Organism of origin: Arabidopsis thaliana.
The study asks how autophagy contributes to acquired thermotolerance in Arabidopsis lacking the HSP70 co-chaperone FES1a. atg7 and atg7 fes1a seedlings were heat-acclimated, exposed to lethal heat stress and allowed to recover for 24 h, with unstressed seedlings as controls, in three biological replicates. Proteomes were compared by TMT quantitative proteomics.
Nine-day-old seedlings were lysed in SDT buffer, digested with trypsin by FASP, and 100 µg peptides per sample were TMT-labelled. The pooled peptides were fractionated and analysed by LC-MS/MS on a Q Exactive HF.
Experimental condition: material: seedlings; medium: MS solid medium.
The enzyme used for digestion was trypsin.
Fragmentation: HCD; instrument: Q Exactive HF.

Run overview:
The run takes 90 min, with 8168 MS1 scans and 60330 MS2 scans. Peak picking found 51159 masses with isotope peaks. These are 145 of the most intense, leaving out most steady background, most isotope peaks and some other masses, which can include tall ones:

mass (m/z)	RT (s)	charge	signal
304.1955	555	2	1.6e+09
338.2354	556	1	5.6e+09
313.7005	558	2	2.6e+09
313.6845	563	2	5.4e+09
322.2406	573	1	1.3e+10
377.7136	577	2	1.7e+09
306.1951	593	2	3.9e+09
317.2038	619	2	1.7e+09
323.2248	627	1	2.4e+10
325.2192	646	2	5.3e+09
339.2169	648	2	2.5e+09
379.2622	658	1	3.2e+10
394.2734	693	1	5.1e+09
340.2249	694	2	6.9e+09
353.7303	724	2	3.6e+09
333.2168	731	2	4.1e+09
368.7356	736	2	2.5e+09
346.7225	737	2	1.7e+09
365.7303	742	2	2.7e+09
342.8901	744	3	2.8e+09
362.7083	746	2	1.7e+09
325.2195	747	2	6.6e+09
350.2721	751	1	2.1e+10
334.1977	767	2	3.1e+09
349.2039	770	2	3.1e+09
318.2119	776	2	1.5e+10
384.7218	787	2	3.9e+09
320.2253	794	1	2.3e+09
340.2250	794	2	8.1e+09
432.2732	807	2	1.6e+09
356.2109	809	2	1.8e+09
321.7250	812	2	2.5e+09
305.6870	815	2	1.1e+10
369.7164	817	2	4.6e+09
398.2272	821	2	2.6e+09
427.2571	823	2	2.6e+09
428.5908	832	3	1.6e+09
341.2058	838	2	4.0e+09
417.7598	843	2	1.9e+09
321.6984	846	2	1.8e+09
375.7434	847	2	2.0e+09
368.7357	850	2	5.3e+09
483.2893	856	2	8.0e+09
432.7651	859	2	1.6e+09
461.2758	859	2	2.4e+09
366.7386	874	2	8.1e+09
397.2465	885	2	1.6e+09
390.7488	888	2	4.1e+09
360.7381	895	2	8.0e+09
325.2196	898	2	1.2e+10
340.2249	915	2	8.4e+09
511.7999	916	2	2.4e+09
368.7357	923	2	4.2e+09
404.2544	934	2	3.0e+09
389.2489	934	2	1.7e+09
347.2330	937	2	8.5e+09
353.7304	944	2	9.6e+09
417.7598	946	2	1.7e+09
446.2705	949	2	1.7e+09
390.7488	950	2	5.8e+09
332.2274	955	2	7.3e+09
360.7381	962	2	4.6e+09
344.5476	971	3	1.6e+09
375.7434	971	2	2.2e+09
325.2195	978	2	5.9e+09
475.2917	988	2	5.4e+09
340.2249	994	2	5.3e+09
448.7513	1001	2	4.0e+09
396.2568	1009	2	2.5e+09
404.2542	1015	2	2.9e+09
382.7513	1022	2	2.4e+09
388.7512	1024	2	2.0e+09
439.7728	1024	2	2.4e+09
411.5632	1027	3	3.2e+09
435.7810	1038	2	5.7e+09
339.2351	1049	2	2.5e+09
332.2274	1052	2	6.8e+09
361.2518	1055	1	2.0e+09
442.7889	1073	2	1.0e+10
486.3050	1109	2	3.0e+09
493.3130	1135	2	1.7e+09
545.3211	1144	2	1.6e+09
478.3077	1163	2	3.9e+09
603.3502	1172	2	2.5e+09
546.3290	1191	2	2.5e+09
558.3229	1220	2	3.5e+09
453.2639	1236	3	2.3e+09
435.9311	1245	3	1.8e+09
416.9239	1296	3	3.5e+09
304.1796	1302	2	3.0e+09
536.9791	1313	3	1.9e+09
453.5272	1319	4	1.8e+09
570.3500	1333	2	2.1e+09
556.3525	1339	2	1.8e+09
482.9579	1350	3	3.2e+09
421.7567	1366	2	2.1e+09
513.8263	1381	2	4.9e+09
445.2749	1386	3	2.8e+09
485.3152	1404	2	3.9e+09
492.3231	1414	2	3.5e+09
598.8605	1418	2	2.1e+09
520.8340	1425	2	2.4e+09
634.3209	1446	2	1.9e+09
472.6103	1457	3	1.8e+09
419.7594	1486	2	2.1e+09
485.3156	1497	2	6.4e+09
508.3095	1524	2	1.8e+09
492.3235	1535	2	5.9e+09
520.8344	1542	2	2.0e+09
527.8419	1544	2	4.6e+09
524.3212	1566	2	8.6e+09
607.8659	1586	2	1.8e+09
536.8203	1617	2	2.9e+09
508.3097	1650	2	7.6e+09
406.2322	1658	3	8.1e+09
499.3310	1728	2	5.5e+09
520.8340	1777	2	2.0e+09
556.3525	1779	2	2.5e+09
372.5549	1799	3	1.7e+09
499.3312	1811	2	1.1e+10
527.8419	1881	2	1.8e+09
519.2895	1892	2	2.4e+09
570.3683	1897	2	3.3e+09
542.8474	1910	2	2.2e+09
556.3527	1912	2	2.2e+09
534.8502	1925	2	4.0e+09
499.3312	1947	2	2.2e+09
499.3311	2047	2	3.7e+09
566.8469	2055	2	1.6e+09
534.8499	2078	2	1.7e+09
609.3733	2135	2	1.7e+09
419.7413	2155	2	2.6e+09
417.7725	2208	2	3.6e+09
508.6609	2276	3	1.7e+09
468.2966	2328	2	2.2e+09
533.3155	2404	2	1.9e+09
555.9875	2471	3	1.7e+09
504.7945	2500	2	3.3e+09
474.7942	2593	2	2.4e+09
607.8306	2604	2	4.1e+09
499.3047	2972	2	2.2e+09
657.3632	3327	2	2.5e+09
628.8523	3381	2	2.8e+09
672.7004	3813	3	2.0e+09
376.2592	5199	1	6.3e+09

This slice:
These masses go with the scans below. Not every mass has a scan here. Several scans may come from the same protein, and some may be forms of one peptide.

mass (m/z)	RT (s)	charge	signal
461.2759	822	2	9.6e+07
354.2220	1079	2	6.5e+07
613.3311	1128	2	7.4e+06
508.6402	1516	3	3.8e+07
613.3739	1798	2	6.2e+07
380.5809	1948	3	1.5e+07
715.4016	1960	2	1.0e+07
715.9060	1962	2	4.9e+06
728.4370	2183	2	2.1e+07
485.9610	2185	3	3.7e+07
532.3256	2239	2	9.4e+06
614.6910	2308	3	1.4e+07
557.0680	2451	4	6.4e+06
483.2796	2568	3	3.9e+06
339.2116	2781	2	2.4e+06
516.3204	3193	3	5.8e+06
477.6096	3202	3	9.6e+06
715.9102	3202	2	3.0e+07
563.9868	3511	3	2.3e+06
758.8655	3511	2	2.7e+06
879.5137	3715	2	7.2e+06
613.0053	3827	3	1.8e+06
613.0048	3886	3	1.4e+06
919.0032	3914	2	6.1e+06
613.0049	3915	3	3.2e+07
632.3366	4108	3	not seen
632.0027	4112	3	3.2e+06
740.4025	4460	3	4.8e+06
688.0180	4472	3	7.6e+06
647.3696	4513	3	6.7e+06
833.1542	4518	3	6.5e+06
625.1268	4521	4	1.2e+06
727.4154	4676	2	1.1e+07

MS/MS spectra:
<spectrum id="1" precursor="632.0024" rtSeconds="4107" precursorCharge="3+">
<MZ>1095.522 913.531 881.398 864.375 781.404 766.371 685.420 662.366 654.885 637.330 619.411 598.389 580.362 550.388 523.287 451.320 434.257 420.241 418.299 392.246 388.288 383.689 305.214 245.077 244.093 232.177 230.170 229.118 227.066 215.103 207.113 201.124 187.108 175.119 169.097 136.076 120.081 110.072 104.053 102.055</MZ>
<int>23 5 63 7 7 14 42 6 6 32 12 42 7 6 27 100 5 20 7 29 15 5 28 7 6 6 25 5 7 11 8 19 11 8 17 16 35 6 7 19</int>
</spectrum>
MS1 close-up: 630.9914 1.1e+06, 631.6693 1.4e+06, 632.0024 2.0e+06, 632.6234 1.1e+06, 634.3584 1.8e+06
Matched peaks: 451.320 y1; 598.389 y2; 685.420 y3; 913.531 y5; 392.246 b1; 523.287 b2; 637.330 b3; 766.371 b4; 881.398 b5; 864.375 b5-NH3; 187.108 int. DV-CO; 201.124 int. LS; 215.103 int. DV; 227.066 int. ED-H2O; 229.118 int. DL; 244.093 int. NE; 245.077 int. ED; 102.055 immonium E; 104.053 immonium M; 120.081 immonium F; 305.214 whole tag
Peptide call: [TMTpro]-SMNEDVDLSFK[TMTpro] isolated at M+1 99%
From: Clp R domain-containing protein (AXX17_At4g29290, A0A178UW23)

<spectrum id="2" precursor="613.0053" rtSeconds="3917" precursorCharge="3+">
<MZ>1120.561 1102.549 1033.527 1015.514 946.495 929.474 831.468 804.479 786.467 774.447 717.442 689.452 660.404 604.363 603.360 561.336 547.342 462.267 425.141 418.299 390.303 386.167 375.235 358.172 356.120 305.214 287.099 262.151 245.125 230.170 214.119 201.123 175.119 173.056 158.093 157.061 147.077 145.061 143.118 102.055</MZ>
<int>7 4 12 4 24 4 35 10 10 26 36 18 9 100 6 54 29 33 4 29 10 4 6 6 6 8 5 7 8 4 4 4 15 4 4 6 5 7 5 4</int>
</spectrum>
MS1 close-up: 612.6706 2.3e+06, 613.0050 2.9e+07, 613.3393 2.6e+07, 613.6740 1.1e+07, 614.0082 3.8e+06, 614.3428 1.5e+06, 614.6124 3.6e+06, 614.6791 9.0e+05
Matched peaks: 175.119 y1; 262.151 y2; 375.235 y3; 462.267 y4; 561.336 y5; 660.404 y6; 774.447 y8; 831.468 y9; 946.495 y10; 1033.527 y11; 418.299 b1; 547.342 b2; 604.363 b3; 717.442 b4; 804.479 b5; 158.093 y1-NH3; 245.125 y2-NH3; 929.474 y10-NH3; 1015.514 y11-H2O; 786.467 b5-H2O; 390.303 a1; 689.452 a4; 145.061 int. N[Deamidated]G-CO; 173.056 int. N[Deamidated]G; 201.123 int. IS; 214.119 int. GGV; 287.099 int. N[Deamidated]GGG; 102.055 immonium E; 305.214 whole tag
Peptide call: [TMTpro]-LEGISSN[Deamidated]GGGVVSLSR 99%
From: Cyclase-associated protein 1 (CAP1, O65902)

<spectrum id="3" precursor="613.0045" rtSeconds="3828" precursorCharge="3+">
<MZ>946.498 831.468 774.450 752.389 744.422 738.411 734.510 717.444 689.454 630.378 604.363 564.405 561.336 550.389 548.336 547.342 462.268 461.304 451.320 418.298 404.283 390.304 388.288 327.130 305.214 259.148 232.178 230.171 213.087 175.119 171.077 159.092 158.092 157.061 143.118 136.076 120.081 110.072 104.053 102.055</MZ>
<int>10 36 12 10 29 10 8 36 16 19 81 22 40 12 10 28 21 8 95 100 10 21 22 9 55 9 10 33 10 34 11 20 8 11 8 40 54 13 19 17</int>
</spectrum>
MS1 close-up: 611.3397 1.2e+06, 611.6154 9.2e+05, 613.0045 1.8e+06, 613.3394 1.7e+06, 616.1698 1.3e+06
The same precursor as scan 2. Shared peaks include scan 2's b3, b4, y1, y4, y5, y8, y9 and y10.
Matched peaks: 175.119 y1; 462.268 y4; 561.336 y5; 774.450 y8; 831.468 y9; 946.498 y10; 418.298 b1; 547.342 b2; 604.363 b3; 717.444 b4; 158.092 y1-NH3; 390.304 a1; 689.454 a4; 102.055 immonium E; 305.214 whole tag
Peptide call: [TMTpro]-LEGISSN[Deamidated]GGGVVSLSR 90%
From: Cyclase-associated protein 1 (CAP1, O65902)

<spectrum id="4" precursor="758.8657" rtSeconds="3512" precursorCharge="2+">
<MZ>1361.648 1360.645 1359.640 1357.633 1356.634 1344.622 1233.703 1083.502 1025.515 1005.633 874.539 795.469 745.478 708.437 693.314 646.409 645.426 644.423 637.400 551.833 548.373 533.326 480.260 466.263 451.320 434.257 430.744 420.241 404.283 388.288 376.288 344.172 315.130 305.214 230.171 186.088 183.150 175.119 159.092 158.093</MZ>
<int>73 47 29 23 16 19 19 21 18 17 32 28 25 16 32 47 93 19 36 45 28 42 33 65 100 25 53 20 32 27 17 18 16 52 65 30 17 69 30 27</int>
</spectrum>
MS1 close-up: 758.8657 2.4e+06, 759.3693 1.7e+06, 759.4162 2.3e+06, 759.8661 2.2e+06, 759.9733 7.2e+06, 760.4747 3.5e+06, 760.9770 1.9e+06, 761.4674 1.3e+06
Matched peaks: 175.119 y1; 693.314 y5; 434.257 b1; 158.093 y1-NH3; 344.172 y2-NH3; 159.092 immonium W; 305.214 whole tag
Peptide call: [TMTpro]-EFNESNMWR 90%
From: Indole-3-acetaldehyde oxidase (AAO2, Q7G192)

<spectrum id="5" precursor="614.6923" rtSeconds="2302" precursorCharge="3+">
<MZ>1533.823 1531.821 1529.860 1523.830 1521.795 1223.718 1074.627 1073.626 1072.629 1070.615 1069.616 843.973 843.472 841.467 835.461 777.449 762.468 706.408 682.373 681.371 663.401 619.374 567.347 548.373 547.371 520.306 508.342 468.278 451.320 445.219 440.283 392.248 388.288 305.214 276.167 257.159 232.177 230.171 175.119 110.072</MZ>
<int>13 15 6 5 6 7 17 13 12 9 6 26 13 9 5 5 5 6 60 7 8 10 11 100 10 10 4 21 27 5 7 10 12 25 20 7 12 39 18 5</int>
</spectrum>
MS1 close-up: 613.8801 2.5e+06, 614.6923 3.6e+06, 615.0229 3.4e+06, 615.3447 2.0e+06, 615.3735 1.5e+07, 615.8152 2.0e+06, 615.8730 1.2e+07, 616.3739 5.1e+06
Matched peaks: 175.119 y1; 276.167 y2; 392.248 b1; 520.306 b3; 619.374 b4; 706.408 b5; 777.449 b6; 305.214 whole tag
Peptide call: [TMTpro]-SGAVSAVEK[TMTpro]ETR 90%
From: Cyclase-associated protein 1 (CAP1, O65902)

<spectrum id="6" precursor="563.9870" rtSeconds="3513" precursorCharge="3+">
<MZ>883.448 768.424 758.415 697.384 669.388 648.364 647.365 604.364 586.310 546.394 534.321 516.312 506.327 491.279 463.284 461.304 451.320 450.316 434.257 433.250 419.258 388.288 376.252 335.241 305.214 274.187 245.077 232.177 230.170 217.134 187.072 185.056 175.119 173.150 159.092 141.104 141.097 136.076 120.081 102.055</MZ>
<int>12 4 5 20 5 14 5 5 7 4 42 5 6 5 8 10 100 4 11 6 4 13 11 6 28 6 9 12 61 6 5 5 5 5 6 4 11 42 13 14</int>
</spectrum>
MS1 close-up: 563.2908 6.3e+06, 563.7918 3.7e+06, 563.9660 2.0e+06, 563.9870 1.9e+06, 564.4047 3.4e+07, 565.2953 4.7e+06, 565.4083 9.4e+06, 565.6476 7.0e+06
Matched peaks: 175.119 y1; 274.187 y2; 758.415 y7; 434.257 b1; 491.279 b2; 604.364 b3; 463.284 a2; 102.055 immonium E; 305.214 whole tag
Peptide call: [TMTpro]-EGLQTVGALQDVR 90%
From: Exocyst complex component SEC8 (SEC8, Q93YU5)

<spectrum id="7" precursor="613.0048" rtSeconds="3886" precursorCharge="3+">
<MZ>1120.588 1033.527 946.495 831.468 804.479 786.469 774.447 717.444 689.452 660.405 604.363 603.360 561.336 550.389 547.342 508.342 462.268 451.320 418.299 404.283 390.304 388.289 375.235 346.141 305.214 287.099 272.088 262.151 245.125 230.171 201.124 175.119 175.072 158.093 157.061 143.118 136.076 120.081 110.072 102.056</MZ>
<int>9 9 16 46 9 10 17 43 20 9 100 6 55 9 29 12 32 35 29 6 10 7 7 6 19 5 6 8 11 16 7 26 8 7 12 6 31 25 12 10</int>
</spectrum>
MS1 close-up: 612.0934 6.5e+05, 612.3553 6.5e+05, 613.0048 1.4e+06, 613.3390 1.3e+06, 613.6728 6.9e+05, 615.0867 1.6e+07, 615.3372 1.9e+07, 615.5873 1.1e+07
The same precursor as scan 3. Shared peaks include that scan's b3, b4, y1, y4, y5, y8, y9 and y10.
Matched peaks: 175.119 y1; 262.151 y2; 375.235 y3; 462.268 y4; 561.336 y5; 660.405 y6; 774.447 y8; 831.468 y9; 946.495 y10; 1033.527 y11; 418.299 b1; 547.342 b2; 604.363 b3; 717.444 b4; 804.479 b5; 1120.588 b9; 158.093 y1-NH3; 245.125 y2-NH3; 786.469 b5-H2O; 390.304 a1; 689.452 a4; 157.061 int. SS-H2O; 175.072 int. SS; 201.124 int. IS; 287.099 int. N[Deamidated]GGG; 102.056 immonium E; 305.214 whole tag
Peptide call: [TMTpro]-LEGISSN[Deamidated]GGGVVSLSR 99%
From: Cyclase-associated protein 1 (CAP1, O65902)

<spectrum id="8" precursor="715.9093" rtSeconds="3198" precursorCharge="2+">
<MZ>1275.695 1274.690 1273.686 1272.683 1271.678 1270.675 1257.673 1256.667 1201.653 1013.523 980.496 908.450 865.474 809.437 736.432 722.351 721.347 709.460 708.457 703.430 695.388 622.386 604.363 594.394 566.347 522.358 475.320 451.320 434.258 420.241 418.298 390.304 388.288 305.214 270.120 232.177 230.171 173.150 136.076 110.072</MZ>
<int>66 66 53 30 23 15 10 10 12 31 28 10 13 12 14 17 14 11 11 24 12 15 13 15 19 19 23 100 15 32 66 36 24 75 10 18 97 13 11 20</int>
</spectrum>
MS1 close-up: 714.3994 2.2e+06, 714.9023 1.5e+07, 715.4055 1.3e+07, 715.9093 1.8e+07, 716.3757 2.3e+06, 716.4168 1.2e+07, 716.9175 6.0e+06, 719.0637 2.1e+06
Matched peaks: 451.320 y1; 566.347 y2; 695.388 y3; 809.437 y4; 1013.523 y6; 418.298 b1; 475.320 b2; 622.386 b3; 736.432 b4; 865.474 b5; 980.496 b6; 390.304 a1; 594.394 a3; 305.214 whole tag
Peptide call: [TMTpro]-LGFNEDK[TMTpro] 99%
From: Clp R domain-containing protein (AXX17_At4g29290, A0A178UW23)

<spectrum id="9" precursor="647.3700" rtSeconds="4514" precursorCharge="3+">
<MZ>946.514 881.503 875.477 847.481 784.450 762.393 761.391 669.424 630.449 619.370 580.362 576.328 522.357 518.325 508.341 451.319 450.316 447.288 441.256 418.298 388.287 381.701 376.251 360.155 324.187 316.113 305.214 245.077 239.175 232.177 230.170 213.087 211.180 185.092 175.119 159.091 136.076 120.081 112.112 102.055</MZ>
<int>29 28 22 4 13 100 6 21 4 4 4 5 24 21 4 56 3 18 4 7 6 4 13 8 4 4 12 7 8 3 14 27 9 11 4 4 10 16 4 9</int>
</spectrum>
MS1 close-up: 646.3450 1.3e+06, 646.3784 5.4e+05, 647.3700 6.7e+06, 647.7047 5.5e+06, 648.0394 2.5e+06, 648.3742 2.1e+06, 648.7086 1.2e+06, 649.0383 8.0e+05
Matched peaks: 451.319 y1; 522.357 y2; 669.424 y3; 784.450 y4; 881.503 y5; 441.256 y5++; 376.251 b1; 447.288 b2; 518.325 b3; 762.393 b5; 875.477 b6; 946.514 b7; 847.481 a6; 185.092 int. PD-CO; 213.087 int. PD; 245.077 int. ED; 316.113 int. AED; 360.155 int. PDF; 102.055 immonium E; 120.081 immonium F; 305.214 whole tag
Peptide call: [TMTpro]-AAAEDLAIPDFAK[TMTpro] 99%
From: Uncharacterized protein (C24_LOCUS13339, A0A5S9XE43)

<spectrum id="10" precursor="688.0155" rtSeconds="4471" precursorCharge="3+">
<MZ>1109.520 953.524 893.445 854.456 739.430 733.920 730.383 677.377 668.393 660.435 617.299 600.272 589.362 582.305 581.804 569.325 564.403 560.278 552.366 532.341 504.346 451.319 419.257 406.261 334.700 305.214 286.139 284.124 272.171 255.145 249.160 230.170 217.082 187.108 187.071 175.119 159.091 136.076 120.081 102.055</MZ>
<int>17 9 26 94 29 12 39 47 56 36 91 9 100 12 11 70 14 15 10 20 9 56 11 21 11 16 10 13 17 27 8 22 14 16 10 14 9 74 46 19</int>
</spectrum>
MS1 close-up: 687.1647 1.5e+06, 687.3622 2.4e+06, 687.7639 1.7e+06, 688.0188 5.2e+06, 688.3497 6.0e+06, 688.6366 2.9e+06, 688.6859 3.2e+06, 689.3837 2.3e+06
Matched peaks: 175.119 y1; 272.171 y2; 560.278 y5; 617.299 y6; 730.383 y7; 893.445 y8; 1109.520 y10; 406.261 b1; 569.325 b2; 668.393 b3; 739.430 b4; 854.456 b5; 953.524 b6; 255.145 y2-NH3; 600.272 y6-NH3; 187.071 int. AD; 187.108 int. VS; 217.082 int. SE; 286.139 int. VAD; 102.055 immonium E; 136.076 immonium Y; 305.214 whole tag
Peptide call: [TMTpro]-TYVADVSEYLGSNSPR 99%
From: Plant intracellular Ras-group-related LRR protein 9 (PIRL9, Q8VYG9)

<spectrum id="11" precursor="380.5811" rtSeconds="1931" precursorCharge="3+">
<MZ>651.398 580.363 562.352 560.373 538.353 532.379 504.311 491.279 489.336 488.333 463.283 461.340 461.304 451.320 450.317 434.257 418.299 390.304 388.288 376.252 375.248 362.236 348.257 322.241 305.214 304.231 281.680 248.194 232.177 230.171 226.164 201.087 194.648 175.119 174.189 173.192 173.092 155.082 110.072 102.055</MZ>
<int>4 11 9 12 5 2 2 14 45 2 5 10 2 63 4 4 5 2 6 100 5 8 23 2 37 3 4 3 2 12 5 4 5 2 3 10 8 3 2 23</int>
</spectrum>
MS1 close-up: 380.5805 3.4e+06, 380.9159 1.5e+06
Matched peaks: none
Peptide call: not identified

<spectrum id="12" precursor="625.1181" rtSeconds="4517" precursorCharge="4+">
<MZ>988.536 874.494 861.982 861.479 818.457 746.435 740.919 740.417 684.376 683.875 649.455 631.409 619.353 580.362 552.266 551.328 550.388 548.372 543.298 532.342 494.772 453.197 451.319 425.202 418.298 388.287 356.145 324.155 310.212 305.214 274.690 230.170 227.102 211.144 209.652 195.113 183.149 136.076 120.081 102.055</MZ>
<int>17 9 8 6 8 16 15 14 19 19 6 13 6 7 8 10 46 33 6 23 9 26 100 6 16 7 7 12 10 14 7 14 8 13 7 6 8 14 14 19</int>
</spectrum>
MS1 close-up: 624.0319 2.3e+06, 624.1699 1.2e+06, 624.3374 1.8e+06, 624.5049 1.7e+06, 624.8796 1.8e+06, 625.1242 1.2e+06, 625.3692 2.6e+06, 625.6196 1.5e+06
Matched peaks: 451.319 y1; 550.388 y2; 649.455 y3; 551.328 y7++; 418.298 b1; 532.342 b2; 631.409 b3; 746.435 b4; 874.494 b5; 988.536 b6; 183.149 int. PL-CO; 195.113 int. PP; 211.144 int. PL; 227.102 int. PE; 310.212 int. PLV; 324.155 int. PPE; 356.145 int. PEE; 453.197 int. PPEE; 552.266 int. PPEEV; 102.055 immonium E; 305.214 whole tag
Peptide call: [TMTpro]-LNVDQNPLVVPPEEVVK[TMTpro] 99%
From: Plant intracellular Ras-group-related LRR protein 9 (PIRL9, Q8VYG9)

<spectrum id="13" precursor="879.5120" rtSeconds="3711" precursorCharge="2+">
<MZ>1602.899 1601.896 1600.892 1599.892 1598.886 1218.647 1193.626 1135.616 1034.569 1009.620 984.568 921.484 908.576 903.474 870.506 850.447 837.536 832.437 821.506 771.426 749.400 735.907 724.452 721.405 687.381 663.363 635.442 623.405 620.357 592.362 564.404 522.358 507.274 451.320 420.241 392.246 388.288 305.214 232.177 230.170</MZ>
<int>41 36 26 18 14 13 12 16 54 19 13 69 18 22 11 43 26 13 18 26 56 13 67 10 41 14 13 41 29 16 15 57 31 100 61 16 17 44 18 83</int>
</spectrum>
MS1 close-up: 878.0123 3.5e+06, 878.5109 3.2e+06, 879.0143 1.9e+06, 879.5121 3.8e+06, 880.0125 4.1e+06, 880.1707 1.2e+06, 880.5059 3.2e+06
Matched peaks: 451.320 y1; 522.358 y2; 623.405 y3; 724.452 y4; 837.536 y5; 908.576 y6; 1009.620 y7; 420.241 b1; 507.274 b2; 620.357 b3; 749.400 b4; 850.447 b5; 921.484 b6; 1034.569 b7; 1135.616 b8; 832.437 b5-H2O; 903.474 b6-H2O; 1218.647 b9-H2O; 392.246 a1; 592.362 a3; 721.405 a4; 870.506 prec-H2O++; 305.214 whole tag
Peptide call: [TMTpro]-DSLETAITTAK[TMTpro] 99%
From: Cyclase-associated protein 1 (CAP1, O65902)

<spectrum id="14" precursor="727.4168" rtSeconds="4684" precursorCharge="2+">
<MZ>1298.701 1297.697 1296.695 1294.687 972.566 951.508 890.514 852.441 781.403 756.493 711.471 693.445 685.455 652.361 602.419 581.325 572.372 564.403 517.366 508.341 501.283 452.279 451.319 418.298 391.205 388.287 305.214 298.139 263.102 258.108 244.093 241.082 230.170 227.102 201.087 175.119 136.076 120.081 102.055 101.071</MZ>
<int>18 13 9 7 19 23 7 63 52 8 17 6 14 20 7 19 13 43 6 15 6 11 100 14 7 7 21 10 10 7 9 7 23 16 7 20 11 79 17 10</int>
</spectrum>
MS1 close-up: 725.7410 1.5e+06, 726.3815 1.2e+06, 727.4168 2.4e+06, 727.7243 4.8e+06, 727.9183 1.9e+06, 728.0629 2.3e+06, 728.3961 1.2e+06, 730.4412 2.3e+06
Matched peaks: 175.119 y1; 418.298 b1; 890.514 b5; 102.055 immonium E; 120.081 immonium F; 305.214 whole tag
Peptide call: [TMTpro]-LTLEEFLER 90%
From: Indole-3-acetaldehyde oxidase (AAO2, Q7G192)

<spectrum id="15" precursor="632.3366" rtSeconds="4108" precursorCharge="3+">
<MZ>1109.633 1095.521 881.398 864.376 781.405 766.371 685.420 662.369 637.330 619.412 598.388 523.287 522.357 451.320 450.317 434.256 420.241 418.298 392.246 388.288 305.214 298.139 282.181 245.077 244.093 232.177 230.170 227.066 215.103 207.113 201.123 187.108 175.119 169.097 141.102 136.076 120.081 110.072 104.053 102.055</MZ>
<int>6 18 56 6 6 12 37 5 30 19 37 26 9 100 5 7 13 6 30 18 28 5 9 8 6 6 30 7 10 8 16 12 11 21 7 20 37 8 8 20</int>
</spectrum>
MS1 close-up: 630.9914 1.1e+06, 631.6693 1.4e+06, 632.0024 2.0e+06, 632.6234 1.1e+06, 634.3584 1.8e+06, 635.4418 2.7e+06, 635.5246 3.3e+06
Matched peaks: 451.320 y1; 598.388 y2; 685.420 y3; 392.246 b1; 523.287 b2; 637.330 b3; 766.371 b4; 881.398 b5; 864.376 b5-NH3; 187.108 int. DV-CO; 201.123 int. LS; 215.103 int. DV; 227.066 int. ED-H2O; 244.093 int. NE; 245.077 int. ED; 102.055 immonium E; 104.053 immonium M; 120.081 immonium F; 305.214 whole tag
Peptide call: [TMTpro]-SMNEDVDLSFK[TMTpro] isolated at M+2 99%
From: Clp R domain-containing protein (AXX17_At4g29290, A0A178UW23)

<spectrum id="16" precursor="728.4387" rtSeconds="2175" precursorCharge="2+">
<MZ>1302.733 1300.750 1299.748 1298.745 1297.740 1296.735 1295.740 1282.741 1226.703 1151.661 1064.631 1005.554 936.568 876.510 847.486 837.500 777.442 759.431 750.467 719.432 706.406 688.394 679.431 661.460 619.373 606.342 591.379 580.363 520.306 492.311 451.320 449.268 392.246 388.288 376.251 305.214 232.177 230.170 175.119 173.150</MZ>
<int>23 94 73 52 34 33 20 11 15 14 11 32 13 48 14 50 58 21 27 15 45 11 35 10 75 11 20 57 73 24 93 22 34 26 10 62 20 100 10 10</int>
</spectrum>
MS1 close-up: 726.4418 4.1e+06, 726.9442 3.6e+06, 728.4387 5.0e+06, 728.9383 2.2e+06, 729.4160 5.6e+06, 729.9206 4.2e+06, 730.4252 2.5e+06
Against scan 5, this peptide measures about 386.19 Da lighter. Recurring here: scan 5's b1, b3, b4, b5 and b6.
Matched peaks: 451.320 y1; 580.363 y2; 679.431 y3; 750.467 y4; 837.500 y5; 936.568 y6; 1064.631 y8; 392.246 b1; 449.268 b2; 520.306 b3; 619.373 b4; 706.406 b5; 777.442 b6; 876.510 b7; 1005.554 b8; 688.394 b5-H2O; 759.431 b6-H2O; 492.311 a3; 591.379 a4; 719.432 prec-H2O++; 305.214 whole tag
Peptide call: [TMTpro]-SGAVSAVEK[TMTpro] 99%
From: Cyclase-associated protein 1 (CAP1, O65902)

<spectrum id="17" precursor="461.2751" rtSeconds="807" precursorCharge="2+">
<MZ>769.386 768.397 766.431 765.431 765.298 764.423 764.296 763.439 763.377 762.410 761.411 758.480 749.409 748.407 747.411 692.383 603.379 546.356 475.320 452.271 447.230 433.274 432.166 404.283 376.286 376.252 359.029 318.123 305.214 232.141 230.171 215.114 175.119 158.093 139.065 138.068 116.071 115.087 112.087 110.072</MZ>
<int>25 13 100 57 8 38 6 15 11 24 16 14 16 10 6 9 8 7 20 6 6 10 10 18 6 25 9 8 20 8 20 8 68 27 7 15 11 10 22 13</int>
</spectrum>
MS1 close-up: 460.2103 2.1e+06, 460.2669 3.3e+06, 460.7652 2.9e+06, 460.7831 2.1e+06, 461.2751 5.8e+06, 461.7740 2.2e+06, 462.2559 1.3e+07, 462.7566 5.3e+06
Matched peaks: 175.119 y1; 232.141 y2; 447.230 y5; 376.252 b1; 475.320 b2; 546.356 b3; 603.379 b4; 158.093 y1-NH3; 215.114 y2-NH3; 452.271 prec-H2O++; 112.087 immonium R-NH3; 305.214 whole tag
Peptide call: [TMTpro]-AVAGSGR 99%
From: Xyloglucan O-acetyltransferase 1 (AXY4, O04523)

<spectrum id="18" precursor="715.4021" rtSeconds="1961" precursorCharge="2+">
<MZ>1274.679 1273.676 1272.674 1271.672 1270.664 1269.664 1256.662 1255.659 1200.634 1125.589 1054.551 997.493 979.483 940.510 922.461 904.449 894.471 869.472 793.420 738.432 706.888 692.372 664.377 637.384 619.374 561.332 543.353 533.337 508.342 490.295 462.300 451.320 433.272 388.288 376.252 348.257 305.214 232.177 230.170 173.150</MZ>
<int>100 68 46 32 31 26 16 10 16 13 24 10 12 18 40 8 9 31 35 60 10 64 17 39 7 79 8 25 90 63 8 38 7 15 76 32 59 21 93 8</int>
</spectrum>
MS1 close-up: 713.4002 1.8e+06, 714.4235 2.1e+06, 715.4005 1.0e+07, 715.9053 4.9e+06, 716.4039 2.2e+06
Matched peaks: 451.320 y1; 508.342 y2; 637.384 y3; 738.432 y4; 869.472 y5; 940.510 y6; 1054.551 y7; 376.252 b1; 490.295 b2; 561.332 b3; 692.372 b4; 793.420 b5; 922.461 b6; 979.483 b7; 619.374 y3-H2O; 904.449 b6-H2O; 348.257 a1; 462.300 a2; 533.337 a3; 664.377 a4; 894.471 a6; 706.888 prec-NH3++; 305.214 whole tag
Peptide call: [TMTpro]-ANAMTEGK[TMTpro] 99%
From: Cyclase-associated protein 1 (CAP1, O65902)

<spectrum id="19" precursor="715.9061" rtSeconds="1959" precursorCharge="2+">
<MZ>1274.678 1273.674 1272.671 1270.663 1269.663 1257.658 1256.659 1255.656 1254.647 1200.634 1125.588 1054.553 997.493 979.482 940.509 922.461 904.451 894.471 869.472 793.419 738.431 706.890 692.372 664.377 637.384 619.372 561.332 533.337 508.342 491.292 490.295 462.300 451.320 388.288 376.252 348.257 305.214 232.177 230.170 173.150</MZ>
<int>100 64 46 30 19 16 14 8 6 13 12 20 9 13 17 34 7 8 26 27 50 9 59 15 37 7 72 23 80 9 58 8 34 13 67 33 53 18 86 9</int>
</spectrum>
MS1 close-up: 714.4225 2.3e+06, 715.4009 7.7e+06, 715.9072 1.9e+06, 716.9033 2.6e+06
Matched peaks: 451.320 y1; 508.342 y2; 637.384 y3; 738.431 y4; 869.472 y5; 940.509 y6; 1054.553 y7; 376.252 b1; 490.295 b2; 561.332 b3; 692.372 b4; 793.419 b5; 922.461 b6; 979.482 b7; 619.372 y3-H2O; 904.451 b6-H2O; 348.257 a1; 462.300 a2; 533.337 a3; 664.377 a4; 894.471 a6; 706.890 prec-NH3++; 305.214 whole tag
Peptide call: [TMTpro]-ANAMTEGK[TMTpro] isolated at M+1 99%
From: Cyclase-associated protein 1 (CAP1, O65902)

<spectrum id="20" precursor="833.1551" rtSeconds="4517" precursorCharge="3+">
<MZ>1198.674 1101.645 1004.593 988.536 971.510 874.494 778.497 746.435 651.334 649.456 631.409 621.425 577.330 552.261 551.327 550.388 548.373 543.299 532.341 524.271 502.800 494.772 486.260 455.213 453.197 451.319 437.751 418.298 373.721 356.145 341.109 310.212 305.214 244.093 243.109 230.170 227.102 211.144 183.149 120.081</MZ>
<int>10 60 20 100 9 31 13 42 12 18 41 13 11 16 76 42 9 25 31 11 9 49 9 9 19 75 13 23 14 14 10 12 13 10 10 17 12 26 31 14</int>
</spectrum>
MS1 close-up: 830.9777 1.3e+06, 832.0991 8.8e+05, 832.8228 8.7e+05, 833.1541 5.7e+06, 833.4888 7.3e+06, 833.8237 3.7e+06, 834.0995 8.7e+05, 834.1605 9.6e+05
The same neutral mass as scan 12, at another charge and at about the same time. The peaks in common include scan 12's b3, b4, b5, b6, y1, y2, y3 and y7++.
Matched peaks: 451.319 y1; 550.388 y2; 649.456 y3; 778.497 y4; 1004.593 y6; 502.800 y6++; 1101.645 y7; 551.327 y7++; 418.298 b1; 532.341 b2; 631.409 b3; 746.435 b4; 874.494 b5; 988.536 b6; 1198.674 b8; 971.510 b6-NH3; 183.149 int. PL-CO; 211.144 int. PL; 227.102 int. PE; 243.109 int. QN; 244.093 int. DQ; 310.212 int. PLV; 356.145 int. PEE; 453.197 int. PPEE; 455.213 int. PEEV; 552.261 int. PPEEV; 651.334 int. PPEEVV; 305.214 whole tag
Peptide call: [TMTpro]-LNVDQNPLVVPPEEVVK[TMTpro] 99%
From: Plant intracellular Ras-group-related LRR protein 9 (PIRL9, Q8VYG9)

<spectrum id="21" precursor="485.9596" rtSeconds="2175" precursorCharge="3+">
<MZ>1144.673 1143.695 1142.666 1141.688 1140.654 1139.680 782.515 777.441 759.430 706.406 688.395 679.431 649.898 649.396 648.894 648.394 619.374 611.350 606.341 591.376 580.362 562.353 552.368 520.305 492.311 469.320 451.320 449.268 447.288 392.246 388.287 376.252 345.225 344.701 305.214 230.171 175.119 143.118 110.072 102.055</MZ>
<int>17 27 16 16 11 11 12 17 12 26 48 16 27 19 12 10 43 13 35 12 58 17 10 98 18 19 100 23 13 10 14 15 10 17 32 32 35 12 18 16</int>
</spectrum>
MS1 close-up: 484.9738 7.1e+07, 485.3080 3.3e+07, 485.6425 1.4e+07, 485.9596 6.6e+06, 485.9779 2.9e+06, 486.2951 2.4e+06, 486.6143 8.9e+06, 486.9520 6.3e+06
Same neutral mass as scan 16, at another charge and at about the same time. Recurring here: scan 16's b2, b3, b4, b5, b6, y1, y2 and y3.
Matched peaks: 451.320 y1; 580.362 y2; 679.431 y3; 392.246 b1; 449.268 b2; 520.305 b3; 619.374 b4; 706.406 b5; 777.441 b6; 562.353 y2-H2O; 688.395 b5-H2O; 759.430 b6-H2O; 492.311 a3; 591.376 a4; 102.055 immonium E; 305.214 whole tag
Peptide call: [TMTpro]-SGAVSAVEK[TMTpro] 99%
From: Cyclase-associated protein 1 (CAP1, O65902)

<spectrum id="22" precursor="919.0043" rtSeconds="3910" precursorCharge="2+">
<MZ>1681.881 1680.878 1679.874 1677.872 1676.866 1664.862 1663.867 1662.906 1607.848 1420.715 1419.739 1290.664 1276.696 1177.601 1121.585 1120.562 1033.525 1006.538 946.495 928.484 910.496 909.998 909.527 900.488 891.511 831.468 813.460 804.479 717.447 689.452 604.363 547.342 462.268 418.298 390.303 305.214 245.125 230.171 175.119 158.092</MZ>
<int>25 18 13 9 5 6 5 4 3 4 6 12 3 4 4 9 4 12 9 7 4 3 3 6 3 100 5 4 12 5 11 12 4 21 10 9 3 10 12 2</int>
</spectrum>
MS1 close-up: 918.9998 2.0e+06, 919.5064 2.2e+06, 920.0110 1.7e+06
Same neutral mass as scan 2, in a different charge state and at about the same time. Recurring here: that scan's b3, b4, b5, y1, y4, y9, y10 and y11.
Matched peaks: 175.119 y1; 462.268 y4; 831.468 y9; 946.495 y10; 1033.525 y11; 1290.664 y14; 418.298 b1; 547.342 b2; 604.363 b3; 717.447 b4; 804.479 b5; 891.511 b6; 1006.538 b7; 1177.601 b10; 158.092 y1-NH3; 245.125 y2-NH3; 813.460 y9-H2O; 928.484 y10-H2O; 390.303 a1; 689.452 a4; 909.998 prec-H2O++; 910.496 prec-NH3++; 305.214 whole tag
Peptide call: [TMTpro]-LEGISSN[Deamidated]GGGVVSLSR 99%
From: Cyclase-associated protein 1 (CAP1, O65902)

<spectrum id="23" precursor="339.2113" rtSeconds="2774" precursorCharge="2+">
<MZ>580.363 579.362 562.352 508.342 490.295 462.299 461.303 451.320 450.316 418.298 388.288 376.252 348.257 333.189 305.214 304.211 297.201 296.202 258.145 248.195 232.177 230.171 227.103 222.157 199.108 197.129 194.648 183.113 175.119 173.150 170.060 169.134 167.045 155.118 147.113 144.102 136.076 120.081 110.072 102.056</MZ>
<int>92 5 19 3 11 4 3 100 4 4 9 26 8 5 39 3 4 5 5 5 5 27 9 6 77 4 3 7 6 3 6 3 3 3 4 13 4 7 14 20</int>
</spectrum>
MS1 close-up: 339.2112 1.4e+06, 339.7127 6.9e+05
Matched peaks: none
Peptide call: no confident match

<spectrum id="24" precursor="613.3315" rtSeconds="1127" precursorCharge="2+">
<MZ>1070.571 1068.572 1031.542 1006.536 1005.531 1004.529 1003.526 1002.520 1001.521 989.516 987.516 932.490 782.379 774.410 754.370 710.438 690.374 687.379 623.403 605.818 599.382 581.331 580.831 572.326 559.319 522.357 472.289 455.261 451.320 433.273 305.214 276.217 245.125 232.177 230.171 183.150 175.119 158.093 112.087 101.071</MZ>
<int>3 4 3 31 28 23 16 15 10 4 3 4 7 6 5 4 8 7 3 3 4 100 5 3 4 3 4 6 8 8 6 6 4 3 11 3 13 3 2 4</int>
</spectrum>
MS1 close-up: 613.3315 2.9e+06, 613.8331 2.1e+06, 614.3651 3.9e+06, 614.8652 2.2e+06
Matched peaks: 175.119 y1; 472.289 y4; 559.319 y5; 687.379 y6; 774.410 y7; 754.370 b4; 158.093 y1-NH3; 245.125 y2-NH3; 455.261 y4-NH3; 690.374 b4-CH4SO; 581.331 prec-CH4SO++; 101.071 immonium Q; 112.087 immonium R-NH3; 305.214 whole tag
Peptide call: [TMTpro]-M[Oxidation]SQSPLSR 70%; [TMTpro]-M[Oxidation]SSQPLSR 20%
The fragments do not clearly separate these candidates.

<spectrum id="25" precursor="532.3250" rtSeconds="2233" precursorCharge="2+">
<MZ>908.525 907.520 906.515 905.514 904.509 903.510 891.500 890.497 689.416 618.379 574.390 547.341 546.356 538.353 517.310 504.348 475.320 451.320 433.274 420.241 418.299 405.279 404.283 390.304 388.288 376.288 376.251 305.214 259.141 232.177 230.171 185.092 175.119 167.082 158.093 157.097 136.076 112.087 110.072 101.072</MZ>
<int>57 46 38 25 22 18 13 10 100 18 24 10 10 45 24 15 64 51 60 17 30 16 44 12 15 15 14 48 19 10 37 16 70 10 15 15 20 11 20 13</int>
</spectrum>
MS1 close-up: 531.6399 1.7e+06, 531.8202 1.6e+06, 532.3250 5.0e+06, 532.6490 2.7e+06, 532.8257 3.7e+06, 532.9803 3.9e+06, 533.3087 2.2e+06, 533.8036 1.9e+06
Matched peaks: 175.119 y1; 517.310 y5; 418.299 b1; 547.341 b2; 618.379 b3; 689.416 b4; 158.093 y1-NH3; 259.141 y2-NH3; 390.304 a1; 112.087 immonium R-NH3; 305.214 whole tag
Peptide call: [TMTpro]-LEAAVTR 95%
From: Cyclase-associated protein 1 (CAP1, O65902)

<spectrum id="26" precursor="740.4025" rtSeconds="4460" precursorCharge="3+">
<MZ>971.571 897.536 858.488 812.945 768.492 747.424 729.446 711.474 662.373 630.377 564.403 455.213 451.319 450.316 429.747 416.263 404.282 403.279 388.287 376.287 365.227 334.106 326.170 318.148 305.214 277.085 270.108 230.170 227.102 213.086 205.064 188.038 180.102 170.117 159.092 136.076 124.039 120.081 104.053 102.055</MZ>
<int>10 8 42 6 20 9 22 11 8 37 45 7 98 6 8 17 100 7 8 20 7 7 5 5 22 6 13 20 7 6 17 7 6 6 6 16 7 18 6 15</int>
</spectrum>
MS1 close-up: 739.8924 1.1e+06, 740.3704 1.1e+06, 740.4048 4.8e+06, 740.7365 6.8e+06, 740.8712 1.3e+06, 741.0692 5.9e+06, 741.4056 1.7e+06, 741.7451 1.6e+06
Matched peaks: 451.319 y1; 564.403 y2; 711.474 y3; 768.492 y4; 897.536 y5; 404.282 b1; 630.377 b3; 729.446 b4; 858.488 b5; 971.571 b6; 376.287 a1; 205.064 int. M[Oxidation]G; 227.102 int. PE; 277.085 int. M[Oxidation]E; 318.148 int. LM[Oxidation]G; 326.170 int. PEV; 334.106 int. GM[Oxidation]E; 455.213 int. PEVE; 102.055 immonium E; 104.053 immonium M; 120.081 immonium F; 305.214 whole tag
Peptide call: [TMTpro]-VPEVELM[Oxidation]GM[Oxidation]EGFIK[TMTpro] 99%
From: Ferredoxin-thioredoxin reductase subunit A2, chloroplastic (FTRA2, Q8LBP6)

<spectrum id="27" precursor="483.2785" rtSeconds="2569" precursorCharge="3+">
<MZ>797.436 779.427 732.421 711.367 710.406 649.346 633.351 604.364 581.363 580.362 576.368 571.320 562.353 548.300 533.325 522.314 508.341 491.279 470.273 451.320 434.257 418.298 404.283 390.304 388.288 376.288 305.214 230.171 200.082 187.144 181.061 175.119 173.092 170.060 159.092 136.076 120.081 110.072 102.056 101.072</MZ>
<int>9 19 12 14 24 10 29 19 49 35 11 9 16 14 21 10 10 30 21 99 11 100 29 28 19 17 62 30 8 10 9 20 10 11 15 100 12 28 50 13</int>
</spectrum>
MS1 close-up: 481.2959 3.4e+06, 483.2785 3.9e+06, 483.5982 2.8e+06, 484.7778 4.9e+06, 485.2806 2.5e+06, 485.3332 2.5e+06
Matched peaks: 451.320 y1; 580.362 y2; 418.298 b1; 581.363 b2; 710.406 b3; 797.436 b4; 562.353 y2-H2O; 779.427 b4-H2O; 390.304 a1; 102.056 immonium E; 136.076 immonium Y; 305.214 whole tag
Peptide call: [TMTpro]-IYESAEK[TMTpro] 90%
From: Plant intracellular Ras-group-related LRR protein 9 (PIRL9, Q8VYG9) (or a close relative)

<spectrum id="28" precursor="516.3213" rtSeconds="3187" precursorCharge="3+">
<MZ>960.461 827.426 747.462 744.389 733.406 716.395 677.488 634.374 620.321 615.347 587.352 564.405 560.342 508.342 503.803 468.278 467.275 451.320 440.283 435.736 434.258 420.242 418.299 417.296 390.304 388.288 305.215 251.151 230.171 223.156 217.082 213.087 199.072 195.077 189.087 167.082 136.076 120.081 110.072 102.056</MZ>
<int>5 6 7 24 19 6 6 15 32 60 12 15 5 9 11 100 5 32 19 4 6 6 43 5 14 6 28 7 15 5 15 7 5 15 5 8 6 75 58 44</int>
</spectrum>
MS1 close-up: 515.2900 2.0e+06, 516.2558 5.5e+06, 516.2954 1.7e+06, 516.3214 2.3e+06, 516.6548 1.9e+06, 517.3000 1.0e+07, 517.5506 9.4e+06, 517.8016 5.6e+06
Matched peaks: 451.320 y1; 564.405 y2; 677.488 y3; 434.258 b1; 620.321 b3; 733.406 b4; 435.736 b5++; 102.056 immonium E; 110.072 immonium H; 305.215 whole tag
Peptide call: [TMTpro]-EADIHILK[TMTpro] 99%
From: Exocyst complex component SEC8 (SEC8, Q93YU5)

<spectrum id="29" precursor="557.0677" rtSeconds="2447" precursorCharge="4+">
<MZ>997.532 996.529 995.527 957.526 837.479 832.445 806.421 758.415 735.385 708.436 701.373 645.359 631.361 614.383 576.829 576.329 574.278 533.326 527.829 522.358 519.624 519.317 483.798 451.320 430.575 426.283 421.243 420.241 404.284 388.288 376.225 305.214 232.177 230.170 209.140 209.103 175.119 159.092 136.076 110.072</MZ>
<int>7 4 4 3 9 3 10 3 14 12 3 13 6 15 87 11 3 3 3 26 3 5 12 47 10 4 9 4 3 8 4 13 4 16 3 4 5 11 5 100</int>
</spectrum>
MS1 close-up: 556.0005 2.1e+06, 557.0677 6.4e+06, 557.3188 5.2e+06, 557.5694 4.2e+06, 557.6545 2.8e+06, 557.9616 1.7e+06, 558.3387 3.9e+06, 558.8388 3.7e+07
Matched peaks: 451.320 y1; 522.358 y2; 708.436 y3; 837.479 y4; 426.283 b2++; 483.798 b3++; 519.317 b4++; 576.829 b5++; 645.359 b6++; 430.575 b6+++; 110.072 immonium H; 159.092 immonium W; 305.214 whole tag
Peptide call: [TMTpro]-NK[TMTpro]DADHVEWAK[TMTpro] 99%
From: Cyclase-associated protein 1 (CAP1, O65902)

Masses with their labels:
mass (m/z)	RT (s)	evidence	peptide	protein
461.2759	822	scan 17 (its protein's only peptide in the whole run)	[TMTpro]-AVAGSGR	AXY4 (rests on one peptide)
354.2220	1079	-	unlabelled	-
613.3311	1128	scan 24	[TMTpro]-M[Oxidation]SQSPLSR (uncertain)	-
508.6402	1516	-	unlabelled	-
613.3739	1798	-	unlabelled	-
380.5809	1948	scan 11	unlabelled	-
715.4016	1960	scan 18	[TMTpro]-ANAMTEGK[TMTpro]	CAP1
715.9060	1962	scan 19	[TMTpro]-ANAMTEGK[TMTpro] isolated at M+1	CAP1
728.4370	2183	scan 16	[TMTpro]-SGAVSAVEK[TMTpro]	CAP1
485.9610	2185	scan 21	[TMTpro]-SGAVSAVEK[TMTpro]	CAP1
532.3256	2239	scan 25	[TMTpro]-LEAAVTR	CAP1
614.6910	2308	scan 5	[TMTpro]-SGAVSAVEK[TMTpro]ETR	CAP1
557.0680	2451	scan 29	[TMTpro]-NK[TMTpro]DADHVEWAK[TMTpro]	CAP1
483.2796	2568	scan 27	[TMTpro]-IYESAEK[TMTpro]	PIRL9 (or a close relative)
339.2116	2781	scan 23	unlabelled	-
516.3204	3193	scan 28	[TMTpro]-EADIHILK[TMTpro]	SEC8
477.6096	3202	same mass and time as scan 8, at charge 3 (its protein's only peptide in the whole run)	[TMTpro]-LGFNEDK[TMTpro]	Clp R domain-containing protein (A0A178UW23) (rests on one peptide)
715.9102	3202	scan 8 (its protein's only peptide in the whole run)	[TMTpro]-LGFNEDK[TMTpro]	Clp R domain-containing protein (A0A178UW23) (rests on one peptide)
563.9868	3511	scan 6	[TMTpro]-EGLQTVGALQDVR	SEC8
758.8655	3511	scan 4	[TMTpro]-EFNESNMWR	AAO2
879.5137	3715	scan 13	[TMTpro]-DSLETAITTAK[TMTpro]	CAP1
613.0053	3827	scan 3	[TMTpro]-LEGISSN[Deamidated]GGGVVSLSR	CAP1
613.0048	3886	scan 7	[TMTpro]-LEGISSN[Deamidated]GGGVVSLSR	CAP1
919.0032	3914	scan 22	[TMTpro]-LEGISSN[Deamidated]GGGVVSLSR	CAP1
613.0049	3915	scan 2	[TMTpro]-LEGISSN[Deamidated]GGGVVSLSR	CAP1
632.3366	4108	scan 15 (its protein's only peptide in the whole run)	[TMTpro]-SMNEDVDLSFK[TMTpro] isolated at M+2	Clp R domain-containing protein (A0A178UW23) (rests on one peptide)
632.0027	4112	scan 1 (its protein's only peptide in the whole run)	[TMTpro]-SMNEDVDLSFK[TMTpro] isolated at M+1	Clp R domain-containing protein (A0A178UW23) (rests on one peptide)
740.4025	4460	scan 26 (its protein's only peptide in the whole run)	[TMTpro]-VPEVELM[Oxidation]GM[Oxidation]EGFIK[TMTpro]	FTRA2 (rests on one peptide)
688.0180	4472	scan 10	[TMTpro]-TYVADVSEYLGSNSPR	PIRL9
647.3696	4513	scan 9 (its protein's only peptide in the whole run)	[TMTpro]-AAAEDLAIPDFAK[TMTpro]	Uncharacterized protein (A0A5S9XE43) (rests on one peptide)
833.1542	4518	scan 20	[TMTpro]-LNVDQNPLVVPPEEVVK[TMTpro]	PIRL9
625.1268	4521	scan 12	[TMTpro]-LNVDQNPLVVPPEEVVK[TMTpro]	PIRL9
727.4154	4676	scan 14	[TMTpro]-LTLEEFLER	AAO2

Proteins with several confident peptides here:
- Scans 1, 8 and 15: 2 peptides of Clp R domain-containing protein (AXX17_At4g29290, A0A178UW23). These scans cover residues 211-217 and 224-234 of its 238 residues.
- Scans 2, 3, 5, 7, 13, 16, 18, 19, 21, 22, 25 and 29: 7 peptides of Cyclase-associated protein 1 (CAP1, O65902). These scans cover residues 9-31, 121-128, 185-195, 294-305 and 421-431 of its 476 residues.
- Scans 4 and 14: 2 peptides of Indole-3-acetaldehyde oxidase (AAO2, Q7G192). These scans cover residues 377-385 and 980-988 of its 1321 residues.
- Scans 6 and 28: 2 peptides of Exocyst complex component SEC8 (SEC8, Q93YU5). These scans cover residues 48-55 and 174-186 of its 1053 residues.
- Scans 10, 12, 20 and 27: 3 peptides of Plant intracellular Ras-group-related LRR protein 9 (PIRL9, Q8VYG9). These scans cover residues 164-170, 413-429 and 476-491 of its 499 residues. 1 of the peptides could also come from a close relative.